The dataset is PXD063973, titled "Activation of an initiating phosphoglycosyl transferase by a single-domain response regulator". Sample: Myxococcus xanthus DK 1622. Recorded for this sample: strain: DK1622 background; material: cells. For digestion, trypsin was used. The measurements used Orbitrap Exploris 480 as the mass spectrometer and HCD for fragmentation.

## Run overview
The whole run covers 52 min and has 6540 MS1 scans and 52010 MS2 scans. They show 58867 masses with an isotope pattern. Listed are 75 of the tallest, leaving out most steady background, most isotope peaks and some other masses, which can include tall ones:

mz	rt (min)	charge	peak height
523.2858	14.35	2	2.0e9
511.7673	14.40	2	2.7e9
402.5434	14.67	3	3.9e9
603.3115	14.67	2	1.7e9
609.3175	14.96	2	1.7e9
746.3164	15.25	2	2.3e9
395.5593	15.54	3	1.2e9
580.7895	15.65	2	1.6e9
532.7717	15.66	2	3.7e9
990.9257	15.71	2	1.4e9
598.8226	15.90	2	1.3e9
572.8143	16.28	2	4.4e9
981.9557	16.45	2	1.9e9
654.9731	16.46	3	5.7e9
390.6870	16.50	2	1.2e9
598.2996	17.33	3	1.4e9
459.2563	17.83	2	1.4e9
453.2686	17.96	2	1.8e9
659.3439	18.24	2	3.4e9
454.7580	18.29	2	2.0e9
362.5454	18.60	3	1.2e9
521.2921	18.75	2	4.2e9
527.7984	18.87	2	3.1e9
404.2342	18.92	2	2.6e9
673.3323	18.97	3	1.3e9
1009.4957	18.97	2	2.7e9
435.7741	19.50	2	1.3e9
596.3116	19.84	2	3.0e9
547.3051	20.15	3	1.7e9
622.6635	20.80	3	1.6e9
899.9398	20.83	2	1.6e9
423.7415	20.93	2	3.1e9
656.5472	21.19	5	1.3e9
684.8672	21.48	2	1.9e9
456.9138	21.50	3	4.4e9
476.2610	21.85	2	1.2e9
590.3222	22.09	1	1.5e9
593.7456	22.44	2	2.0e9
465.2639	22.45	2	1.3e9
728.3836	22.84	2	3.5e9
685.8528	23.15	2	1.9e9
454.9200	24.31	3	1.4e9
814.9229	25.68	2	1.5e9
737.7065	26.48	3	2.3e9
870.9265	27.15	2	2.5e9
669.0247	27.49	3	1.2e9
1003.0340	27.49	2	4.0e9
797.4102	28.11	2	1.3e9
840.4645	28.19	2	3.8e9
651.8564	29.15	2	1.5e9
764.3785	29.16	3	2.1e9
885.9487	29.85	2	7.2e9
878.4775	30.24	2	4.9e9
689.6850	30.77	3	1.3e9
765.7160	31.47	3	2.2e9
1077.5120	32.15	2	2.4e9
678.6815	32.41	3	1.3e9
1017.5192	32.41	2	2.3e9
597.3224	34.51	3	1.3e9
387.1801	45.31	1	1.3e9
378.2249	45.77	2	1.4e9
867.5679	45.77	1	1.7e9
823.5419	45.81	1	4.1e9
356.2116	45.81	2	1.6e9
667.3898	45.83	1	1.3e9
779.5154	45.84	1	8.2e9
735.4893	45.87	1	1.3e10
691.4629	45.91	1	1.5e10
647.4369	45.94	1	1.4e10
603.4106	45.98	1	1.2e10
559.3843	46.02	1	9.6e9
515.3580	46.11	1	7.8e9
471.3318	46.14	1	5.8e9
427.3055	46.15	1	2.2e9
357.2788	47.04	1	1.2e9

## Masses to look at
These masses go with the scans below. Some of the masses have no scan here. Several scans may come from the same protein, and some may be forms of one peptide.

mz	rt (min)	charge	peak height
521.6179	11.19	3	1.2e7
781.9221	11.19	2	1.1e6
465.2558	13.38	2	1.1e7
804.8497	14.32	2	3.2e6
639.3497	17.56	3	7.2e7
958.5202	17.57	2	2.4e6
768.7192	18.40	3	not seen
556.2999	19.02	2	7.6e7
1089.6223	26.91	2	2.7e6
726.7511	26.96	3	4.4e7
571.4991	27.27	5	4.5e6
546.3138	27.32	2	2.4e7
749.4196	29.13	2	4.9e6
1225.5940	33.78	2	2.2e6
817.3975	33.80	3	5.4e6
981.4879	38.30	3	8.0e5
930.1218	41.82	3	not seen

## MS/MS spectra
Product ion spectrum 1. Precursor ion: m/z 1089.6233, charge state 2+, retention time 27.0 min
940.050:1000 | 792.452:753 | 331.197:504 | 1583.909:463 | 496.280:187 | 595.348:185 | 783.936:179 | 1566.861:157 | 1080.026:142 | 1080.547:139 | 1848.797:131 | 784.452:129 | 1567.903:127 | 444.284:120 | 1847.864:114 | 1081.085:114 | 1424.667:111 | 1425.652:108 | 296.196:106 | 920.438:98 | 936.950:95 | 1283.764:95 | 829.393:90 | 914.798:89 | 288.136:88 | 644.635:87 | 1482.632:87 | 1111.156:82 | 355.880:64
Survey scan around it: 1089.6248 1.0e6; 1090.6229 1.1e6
Proposed peptide: VAEPVVPPAPSAIPPGLRPSAR (tentative)
Ions assigned: int. PVV (296.196), b5 (496.280), b6 (595.348), y16++ (792.452), y19++ (940.050), y16 (1583.909)

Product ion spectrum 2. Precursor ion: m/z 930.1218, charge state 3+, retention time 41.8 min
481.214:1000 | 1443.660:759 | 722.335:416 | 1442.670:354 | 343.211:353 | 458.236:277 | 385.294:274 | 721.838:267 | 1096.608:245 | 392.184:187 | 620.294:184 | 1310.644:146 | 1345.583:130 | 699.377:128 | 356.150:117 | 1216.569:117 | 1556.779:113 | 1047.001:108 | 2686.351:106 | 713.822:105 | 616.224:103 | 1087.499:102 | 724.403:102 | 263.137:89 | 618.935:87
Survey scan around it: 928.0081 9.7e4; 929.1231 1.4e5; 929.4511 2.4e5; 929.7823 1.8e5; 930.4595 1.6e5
Proposed peptide: VYEVEPVDWLLPEEMEQLQDPAR at M+3 (fairly confident)
Ions assigned: b2 (263.137), y3 (343.211), b3 (392.184), y4 (458.236), b5 (620.294), y6 (699.377), y12++ (721.838), y12++ M+1 (722.335), int. PVDWLL (724.403), y9 (1087.499), y10 (1216.569), y11 (1345.583), y12 (1442.670)

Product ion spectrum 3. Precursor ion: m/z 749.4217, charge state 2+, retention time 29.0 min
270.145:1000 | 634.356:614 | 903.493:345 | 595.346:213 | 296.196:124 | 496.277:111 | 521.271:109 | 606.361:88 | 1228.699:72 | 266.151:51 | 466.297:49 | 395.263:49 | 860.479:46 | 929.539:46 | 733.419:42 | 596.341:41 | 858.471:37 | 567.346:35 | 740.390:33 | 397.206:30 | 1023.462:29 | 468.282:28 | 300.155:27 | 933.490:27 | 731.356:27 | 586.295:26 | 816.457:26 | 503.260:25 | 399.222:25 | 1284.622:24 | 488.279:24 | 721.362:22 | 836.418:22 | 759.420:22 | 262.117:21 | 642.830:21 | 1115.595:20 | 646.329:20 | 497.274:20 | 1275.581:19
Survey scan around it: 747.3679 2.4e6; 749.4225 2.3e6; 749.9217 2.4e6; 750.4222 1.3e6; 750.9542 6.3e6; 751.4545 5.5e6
Proposed peptide: VAEPVVPPAPSAIPPG (fairly confident)
Ions assigned: int. PPA (266.151), y3 (270.145), int. PVV (296.196), b3 (300.155), b4 (397.206), a5 (468.282), b5 (496.277), int. PPAPSA (521.271), a6 (567.346), b6 (595.346), b9 (860.479), y10 (903.493), b12 (1115.595), b13 (1228.699)

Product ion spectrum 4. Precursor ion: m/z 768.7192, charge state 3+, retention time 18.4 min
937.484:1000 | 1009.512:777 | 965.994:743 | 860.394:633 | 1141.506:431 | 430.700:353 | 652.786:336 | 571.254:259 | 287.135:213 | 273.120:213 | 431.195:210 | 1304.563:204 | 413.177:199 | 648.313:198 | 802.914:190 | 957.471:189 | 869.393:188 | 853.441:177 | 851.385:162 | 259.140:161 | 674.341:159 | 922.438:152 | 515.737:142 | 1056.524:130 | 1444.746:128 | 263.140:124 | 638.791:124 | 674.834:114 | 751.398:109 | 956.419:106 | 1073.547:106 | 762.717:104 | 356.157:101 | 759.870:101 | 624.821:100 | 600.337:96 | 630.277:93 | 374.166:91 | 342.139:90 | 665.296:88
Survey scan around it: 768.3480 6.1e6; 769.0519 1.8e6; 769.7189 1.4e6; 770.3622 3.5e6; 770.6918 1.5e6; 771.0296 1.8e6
Proposed peptide: TGGASGPATTRPPPPVPDSAMPSR (fairly confident)
Ions assigned: a4 (259.140), int. GGAS (273.120), b4 (287.135), b5-H2O (356.157), b5 (374.166), b6-H2O (413.177), y8++ (430.700), b14++ (624.821), y6 (648.313), y13++ (674.341), parent-H2O+++ (762.717), y15++ (802.914), y16++ (853.441), y8 (860.394), y18++ (937.484), b11 (957.471), y19++ (965.994), y20++ (1009.512), y10 (1056.524), y22++ (1073.547), b16 (1444.746)

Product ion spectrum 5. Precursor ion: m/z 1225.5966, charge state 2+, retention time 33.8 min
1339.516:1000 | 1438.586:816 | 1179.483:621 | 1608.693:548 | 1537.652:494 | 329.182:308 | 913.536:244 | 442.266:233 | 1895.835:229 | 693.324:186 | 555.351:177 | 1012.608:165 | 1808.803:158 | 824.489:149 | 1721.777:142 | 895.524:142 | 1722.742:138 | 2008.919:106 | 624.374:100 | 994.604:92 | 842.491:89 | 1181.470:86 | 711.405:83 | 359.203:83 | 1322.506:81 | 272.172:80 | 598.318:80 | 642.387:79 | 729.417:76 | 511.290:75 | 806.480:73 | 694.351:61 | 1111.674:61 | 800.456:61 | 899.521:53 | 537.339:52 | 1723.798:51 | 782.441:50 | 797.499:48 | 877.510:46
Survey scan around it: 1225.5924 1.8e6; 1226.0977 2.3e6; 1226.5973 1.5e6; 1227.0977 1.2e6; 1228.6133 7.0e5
Proposed peptide: SQLLLSSLAVVC[Carbamidomethyl]PNC[Carbamidomethyl]DGYNSPR (confident)
Ions assigned: y2 (272.172), b3 (329.182), y3 (359.203), b4 (442.266), b5-H2O (537.339), b5 (555.351), b6-H2O (624.374), b6 (642.387), b7-H2O (711.405), b7 (729.417), b8-H2O (824.489), b8 (842.491), b9-H2O (895.524), b9 (913.536), b10 (1012.608), b11 (1111.674), y10 (1179.483), y11 (1339.516), y12 (1438.586), y13 (1537.652), y14 (1608.693), y15 (1721.777), y16 (1808.803), y17 (1895.835), y18 (2008.919)

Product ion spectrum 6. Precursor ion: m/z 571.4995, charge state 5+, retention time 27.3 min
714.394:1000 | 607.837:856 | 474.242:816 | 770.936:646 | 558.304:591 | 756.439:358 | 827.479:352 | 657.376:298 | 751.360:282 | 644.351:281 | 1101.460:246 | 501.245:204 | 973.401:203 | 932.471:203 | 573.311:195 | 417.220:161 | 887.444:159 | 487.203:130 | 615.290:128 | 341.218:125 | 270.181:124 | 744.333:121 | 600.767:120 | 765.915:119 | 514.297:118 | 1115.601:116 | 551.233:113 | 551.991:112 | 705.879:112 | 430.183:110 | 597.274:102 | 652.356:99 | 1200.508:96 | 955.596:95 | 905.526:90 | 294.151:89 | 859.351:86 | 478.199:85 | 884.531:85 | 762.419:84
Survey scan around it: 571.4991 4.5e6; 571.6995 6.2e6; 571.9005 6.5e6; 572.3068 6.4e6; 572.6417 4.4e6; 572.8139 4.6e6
Proposed peptide: TGHATFEDGGAGVILNVVC[Carbamidomethyl]AKPNELKR (confident)
Ions assigned: int. GVI (270.181), int. ILN (341.218), b8++ (430.183), b10-H2O++ (478.199), b10++ (487.203), y13+++ (514.297), b12++ (551.233), y14+++ (551.991), y9++ (558.304), b6-H2O (597.274), b13++ (600.767), y10++ (607.837), b6 (615.290), y11++ (657.376), y12-NH3++ (705.879), y12++ (714.394), b7 (744.333), y6 (756.439), y13-NH3++ (762.419), y13++ (770.936), y14++ (827.479), b8 (859.351), y7 (884.531), y16++ (905.526), b10 (973.401), b12 (1101.460), y9 (1115.601)
Probably mixed in: SGVTVTVQDIAAVGGGGAR/3 at m/z 572.31, with y5 (417.220), y6 (474.242), y7 (573.311), y8 (644.351), b9 (887.444)

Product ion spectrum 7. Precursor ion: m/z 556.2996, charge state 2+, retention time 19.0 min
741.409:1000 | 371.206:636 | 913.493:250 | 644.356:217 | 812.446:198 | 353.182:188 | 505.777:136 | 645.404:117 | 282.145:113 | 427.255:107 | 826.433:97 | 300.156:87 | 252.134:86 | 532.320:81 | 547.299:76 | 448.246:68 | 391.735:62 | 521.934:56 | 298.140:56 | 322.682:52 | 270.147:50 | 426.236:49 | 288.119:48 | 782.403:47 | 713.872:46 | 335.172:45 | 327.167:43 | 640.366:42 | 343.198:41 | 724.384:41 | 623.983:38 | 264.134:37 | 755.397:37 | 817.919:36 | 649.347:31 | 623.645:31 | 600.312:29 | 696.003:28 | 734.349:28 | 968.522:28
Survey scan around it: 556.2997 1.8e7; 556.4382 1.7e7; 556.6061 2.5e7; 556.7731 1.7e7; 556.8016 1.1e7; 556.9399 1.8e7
Proposed peptide: TPTAPPGIMAR (confident)
Ions assigned: int. PPG (252.134), int. PTA (270.147), b3-H2O (282.145), b3 (300.156), y6++ (322.682), b4-H2O (353.182), y7++ (371.206), y9-H2O++ (448.246), y10++ (505.777), y5 (547.299), y6 (644.356), y7-NH3 (724.384), y7 (741.409), y8 (812.446), y9 (913.493)
Probably mixed in: ADTLKPEAPNPDTDAYAHESELDAHLQTKR/6 at m/z 556.44, with b3 (288.119), y4 (532.320), y5 (645.404), b7 (755.397), b8 (826.433)

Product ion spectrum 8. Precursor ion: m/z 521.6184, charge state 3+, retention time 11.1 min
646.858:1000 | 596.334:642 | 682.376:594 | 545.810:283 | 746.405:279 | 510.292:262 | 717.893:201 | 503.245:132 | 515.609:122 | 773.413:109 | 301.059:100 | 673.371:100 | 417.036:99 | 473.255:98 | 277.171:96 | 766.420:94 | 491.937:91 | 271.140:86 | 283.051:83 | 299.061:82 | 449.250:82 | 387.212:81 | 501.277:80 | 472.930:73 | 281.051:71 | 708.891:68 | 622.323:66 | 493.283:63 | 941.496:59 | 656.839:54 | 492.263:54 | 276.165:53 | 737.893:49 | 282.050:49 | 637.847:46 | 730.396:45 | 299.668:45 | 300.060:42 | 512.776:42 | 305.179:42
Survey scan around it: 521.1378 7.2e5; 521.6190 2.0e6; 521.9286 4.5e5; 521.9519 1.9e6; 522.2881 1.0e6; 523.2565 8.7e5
Proposed peptide: AGAATTAPRPAPPAASR (confident)
Ions assigned: b4 (271.140), y6++ (299.668), y5 (501.277), y10++ (510.292), parent-H2O+++ (515.609), y11++ (545.810), y12++ (596.334), y13-H2O++ (637.847), y13++ (646.858), y14-H2O++ (673.371), y14++ (682.376), y15-H2O++ (708.891), y15++ (717.893), y16-NH3++ (737.893), y16++ (746.405), y8 (766.420)

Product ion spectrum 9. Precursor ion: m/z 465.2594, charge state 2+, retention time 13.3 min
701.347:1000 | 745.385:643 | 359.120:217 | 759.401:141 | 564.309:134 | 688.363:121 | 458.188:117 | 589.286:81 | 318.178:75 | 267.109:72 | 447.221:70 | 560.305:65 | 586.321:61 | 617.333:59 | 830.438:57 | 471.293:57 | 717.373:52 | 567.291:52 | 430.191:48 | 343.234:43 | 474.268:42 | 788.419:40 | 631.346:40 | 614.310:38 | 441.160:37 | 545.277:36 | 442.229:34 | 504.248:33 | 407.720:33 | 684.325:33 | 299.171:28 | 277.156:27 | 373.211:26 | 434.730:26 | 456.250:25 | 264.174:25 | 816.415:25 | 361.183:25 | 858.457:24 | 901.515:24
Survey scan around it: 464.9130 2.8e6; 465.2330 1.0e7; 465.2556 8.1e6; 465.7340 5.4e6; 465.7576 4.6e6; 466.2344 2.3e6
Proposed peptide: ALGGAIEGGGK (fairly confident)
Ions assigned: b4 (299.171), y4 (318.178), y5-NH3 (430.191), y5 (447.221), parent-H2O++ (456.250), y6 (560.305), y7-NH3 (614.310), y7 (631.346), y8 (688.363), y9 (745.385)
Probably mixed in: DLNDQVPK/2 at m/z 464.74, with y3 (343.234), b4 (458.188), y4 (471.293), y5 (586.321)

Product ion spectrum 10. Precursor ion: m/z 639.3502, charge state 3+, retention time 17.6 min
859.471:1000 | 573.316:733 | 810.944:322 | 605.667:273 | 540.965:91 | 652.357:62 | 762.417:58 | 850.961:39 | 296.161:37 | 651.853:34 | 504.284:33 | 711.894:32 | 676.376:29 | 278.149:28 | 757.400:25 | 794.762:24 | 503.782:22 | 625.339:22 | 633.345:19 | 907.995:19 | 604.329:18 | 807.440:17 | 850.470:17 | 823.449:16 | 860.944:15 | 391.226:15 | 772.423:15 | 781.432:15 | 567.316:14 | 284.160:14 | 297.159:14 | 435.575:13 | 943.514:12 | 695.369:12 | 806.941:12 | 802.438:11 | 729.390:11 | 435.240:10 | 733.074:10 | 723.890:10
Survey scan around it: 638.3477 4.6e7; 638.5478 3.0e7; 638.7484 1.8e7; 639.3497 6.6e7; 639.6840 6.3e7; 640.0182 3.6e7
Proposed peptide: TPPPTAAGLTVERPPQQR (confident)
Ions assigned: b3-H2O (278.149), b3 (296.161), y6++ (391.226), y15+++ (540.965), y16+++ (573.316), y17+++ (605.667), y5 (625.339), parent-H2O+++ (633.345), y12++ (676.376), y13++ (711.894), y14++ (762.417), y15-NH3++ (802.438), b16++ (807.440), y15++ (810.944), y16-H2O++ (850.470), y16-NH3++ (850.961), y16++ (859.471), y17++ (907.995)

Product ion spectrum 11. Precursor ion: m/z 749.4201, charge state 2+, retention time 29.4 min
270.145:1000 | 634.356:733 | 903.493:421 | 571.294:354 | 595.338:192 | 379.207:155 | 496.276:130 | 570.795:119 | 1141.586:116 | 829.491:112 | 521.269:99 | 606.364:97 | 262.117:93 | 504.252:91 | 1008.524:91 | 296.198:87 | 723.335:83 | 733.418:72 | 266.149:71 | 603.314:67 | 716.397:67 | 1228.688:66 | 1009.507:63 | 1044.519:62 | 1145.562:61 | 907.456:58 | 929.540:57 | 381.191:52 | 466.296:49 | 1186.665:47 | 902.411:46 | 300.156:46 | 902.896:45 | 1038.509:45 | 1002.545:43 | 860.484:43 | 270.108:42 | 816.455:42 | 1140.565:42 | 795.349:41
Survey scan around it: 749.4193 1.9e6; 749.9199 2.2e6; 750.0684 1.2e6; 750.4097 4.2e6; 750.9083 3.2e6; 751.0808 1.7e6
The same precursor as scan 3 and at about the same time. Recurring here: scan 3's b3, b5, b6, b9, b13, y3 and y10.
Proposed peptide: VAEPVVPPAPSAIPPG (fairly confident)
Ions assigned: int. PPA (266.149), y3 (270.145), int. PVV (296.198), b3 (300.156), b5 (496.276), int. PPAPSA (521.269), b6 (595.338), b9 (860.484), y10 (903.493), y11 (1002.545), b13 (1228.688)

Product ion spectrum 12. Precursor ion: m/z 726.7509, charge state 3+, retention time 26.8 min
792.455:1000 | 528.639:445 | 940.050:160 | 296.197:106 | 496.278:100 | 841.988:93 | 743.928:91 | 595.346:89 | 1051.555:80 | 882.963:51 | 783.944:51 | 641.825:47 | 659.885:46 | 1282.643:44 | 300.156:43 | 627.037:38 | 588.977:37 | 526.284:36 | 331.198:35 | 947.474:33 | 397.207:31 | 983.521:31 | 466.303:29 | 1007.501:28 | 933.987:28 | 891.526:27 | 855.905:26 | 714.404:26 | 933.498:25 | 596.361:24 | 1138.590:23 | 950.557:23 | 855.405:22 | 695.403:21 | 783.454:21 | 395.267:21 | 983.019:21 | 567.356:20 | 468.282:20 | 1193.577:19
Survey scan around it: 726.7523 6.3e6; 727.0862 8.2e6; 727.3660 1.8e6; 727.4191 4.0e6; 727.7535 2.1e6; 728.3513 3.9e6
Relative to scan 3, the neutral mass is about 680.40 Da heavier. The peaks in common include scan 3's b3, b4, b5 and b6. Moved by the same mass: scan 3's y3 to 950.557 (y9 here).
Proposed peptide: VAEPVVPPAPSAIPPGLRPSAR (fairly confident)
Ions assigned: int. PVV (296.197), b3 (300.156), b4 (397.207), a5 (468.282), b5 (496.278), b6 (595.346), y19+++ (627.037), y13++ (659.885), y14++ (695.403), y15++ (743.928), y16-H2O++ (783.454), y16-NH3++ (783.944), y16++ (792.455), y17++ (841.988), y18++ (891.526), y19++ (940.050), y9 (950.557)

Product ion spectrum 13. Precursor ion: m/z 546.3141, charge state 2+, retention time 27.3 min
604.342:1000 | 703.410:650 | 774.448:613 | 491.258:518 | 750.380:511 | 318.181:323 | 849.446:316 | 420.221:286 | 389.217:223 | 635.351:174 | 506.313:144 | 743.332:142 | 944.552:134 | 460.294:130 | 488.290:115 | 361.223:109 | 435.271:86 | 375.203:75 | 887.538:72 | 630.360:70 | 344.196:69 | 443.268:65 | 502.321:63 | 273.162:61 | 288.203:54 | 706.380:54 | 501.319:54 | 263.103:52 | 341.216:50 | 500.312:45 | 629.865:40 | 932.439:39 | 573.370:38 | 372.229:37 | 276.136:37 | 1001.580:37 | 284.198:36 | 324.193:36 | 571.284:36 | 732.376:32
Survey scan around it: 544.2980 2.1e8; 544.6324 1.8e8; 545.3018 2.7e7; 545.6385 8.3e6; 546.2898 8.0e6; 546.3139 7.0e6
Proposed peptide: FGLAVIAGSTR (confident)
Ions assigned: int. LAV (284.198), b3 (318.181), int. GLAV (341.216), a4 (361.223), b4 (389.217), y4 (420.221), a5 (460.294), b5 (488.290), y5 (491.258), y6 (604.342), y7 (703.410), y8 (774.448), y9 (887.538), y10 (944.552)

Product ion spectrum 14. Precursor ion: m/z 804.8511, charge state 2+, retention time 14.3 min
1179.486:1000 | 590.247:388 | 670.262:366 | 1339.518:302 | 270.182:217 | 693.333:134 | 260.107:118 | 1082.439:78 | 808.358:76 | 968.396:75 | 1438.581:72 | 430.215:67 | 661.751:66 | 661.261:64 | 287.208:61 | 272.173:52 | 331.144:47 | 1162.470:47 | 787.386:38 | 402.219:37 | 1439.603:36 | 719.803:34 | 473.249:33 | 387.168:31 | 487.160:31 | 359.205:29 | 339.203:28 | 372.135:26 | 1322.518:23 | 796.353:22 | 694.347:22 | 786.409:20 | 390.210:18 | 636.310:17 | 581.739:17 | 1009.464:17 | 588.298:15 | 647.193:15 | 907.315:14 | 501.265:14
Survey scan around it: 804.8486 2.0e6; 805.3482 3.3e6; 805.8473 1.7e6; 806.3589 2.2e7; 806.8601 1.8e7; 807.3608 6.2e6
Against scan 5, this peptide measures about 841.49 Da lighter. Recurring here: that scan's y2, y3, y10, y11 and y12. Moved by the same mass: that scan's b11 to 270.182 (b3 here).
Proposed peptide: AVVC[Carbamidomethyl]PNC[Carbamidomethyl]DGYNSPR (confident)
Ions assigned: int. VC[Carbamidomethyl] (260.107), b3 (270.182), y2 (272.173), y3 (359.205), int. C[Carbamidomethyl]PN (372.135), a4 (402.219), b4 (430.215), y4 (473.249), int. PNC[Carbamidomethyl]D (487.160), y10-NH3++ (581.739), y10++ (590.247), y5 (636.310), y11-H2O++ (661.261), y11-NH3++ (661.751), y11++ (670.262), y6 (693.333), y12++ (719.803), y7 (808.358), y8 (968.396), y9 (1082.439), y10-NH3 (1162.470), y10 (1179.486), y11 (1339.518), y12 (1438.581)

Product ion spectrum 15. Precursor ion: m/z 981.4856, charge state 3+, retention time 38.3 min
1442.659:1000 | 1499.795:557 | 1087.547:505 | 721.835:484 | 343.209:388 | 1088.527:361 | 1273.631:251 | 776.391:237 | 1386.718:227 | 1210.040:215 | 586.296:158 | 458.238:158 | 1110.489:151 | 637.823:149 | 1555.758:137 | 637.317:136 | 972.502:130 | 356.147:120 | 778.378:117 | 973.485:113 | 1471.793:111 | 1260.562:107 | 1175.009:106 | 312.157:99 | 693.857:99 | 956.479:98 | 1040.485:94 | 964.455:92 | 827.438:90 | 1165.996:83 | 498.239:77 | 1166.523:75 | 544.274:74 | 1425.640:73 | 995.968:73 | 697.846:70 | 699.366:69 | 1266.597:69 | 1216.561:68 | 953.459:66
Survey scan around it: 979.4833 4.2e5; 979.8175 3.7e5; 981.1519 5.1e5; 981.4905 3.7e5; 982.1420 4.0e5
Proposed peptide: RVYEVEPVDWLLPEEMEQLQDPAR at M+1 (confident)
Ions assigned: int. PVD (312.157), y3 (343.209), int. PEE (356.147), y4 (458.238), int. PVDW (498.239), b9++ (544.274), y5 (586.296), b10++ (637.317), b10++ M+1 (637.823), b11++ (693.857), y12++ (721.835), b6 (776.391), y13++ (778.378), y7 (827.438), y8 (956.479), b8 (972.502), b9 (1087.547), y10 (1216.561), b10 (1273.631), b11 (1386.718), y12-NH3 (1425.640), y12 (1442.659), a12 (1471.793), b12 (1499.795), y13 (1555.758)

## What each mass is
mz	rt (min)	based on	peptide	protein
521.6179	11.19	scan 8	AGAATTAPRPAPPAASR	FHA domain protein (Q1D7G9)
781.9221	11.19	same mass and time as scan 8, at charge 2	AGAATTAPRPAPPAASR	FHA domain protein (Q1D7G9)
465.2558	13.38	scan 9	ALGGAIEGGGK	DUF1449 family protein (Q1D6G3)
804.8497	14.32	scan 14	AVVC[Carbamidomethyl]PNC[Carbamidomethyl]DGYNSPR	FHA domain protein (Q1D7G9)
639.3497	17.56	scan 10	TPPPTAAGLTVERPPQQR	FHA domain protein (Q1D7G9)
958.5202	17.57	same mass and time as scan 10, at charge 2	TPPPTAAGLTVERPPQQR	FHA domain protein (Q1D7G9)
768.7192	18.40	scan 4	TGGASGPATTRPPPPVPDSAMPSR	FHA domain protein (Q1D7G9)
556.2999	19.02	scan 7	TPTAPPGIMAR	FHA domain protein (Q1D7G9)
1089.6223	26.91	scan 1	VAEPVVPPAPSAIPPGLRPSAR (uncertain)	FHA domain protein (Q1D7G9), if the peptide is right
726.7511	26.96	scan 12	VAEPVVPPAPSAIPPGLRPSAR	FHA domain protein (Q1D7G9)
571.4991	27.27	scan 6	TGHATFEDGGAGVILNVVC[Carbamidomethyl]AKPNELKR	DUF1449 family protein (Q1D6G3)
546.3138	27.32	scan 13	FGLAVIAGSTR	FHA domain protein (Q1D7G9)
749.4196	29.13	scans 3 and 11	VAEPVVPPAPSAIPPG	FHA domain protein (Q1D7G9)
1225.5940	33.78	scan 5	SQLLLSSLAVVC[Carbamidomethyl]PNC[Carbamidomethyl]DGYNSPR	FHA domain protein (Q1D7G9)
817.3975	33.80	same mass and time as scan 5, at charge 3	SQLLLSSLAVVC[Carbamidomethyl]PNC[Carbamidomethyl]DGYNSPR	FHA domain protein (Q1D7G9)
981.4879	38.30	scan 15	RVYEVEPVDWLLPEEMEQLQDPAR at M+1	DUF1449 family protein (Q1D6G3)
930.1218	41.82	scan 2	VYEVEPVDWLLPEEMEQLQDPAR at M+3	DUF1449 family protein (Q1D6G3)

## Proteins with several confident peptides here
- Scans 2, 6, 9 and 15: 4 peptides of DUF1449 family protein (MXAN_3570, Q1D6G3). These scans cover residues 250-260, 404-430 and 444-467 of its 478 residues.
- Scans 3, 4, 5, 7, 8, 10, 11, 12, 13 and 14: 9 peptides of FHA domain protein (MXAN_3203, Q1D7G9). These scans cover residues 13-34 and 85-187 of its 388 residues. Scan 1 may belong here too.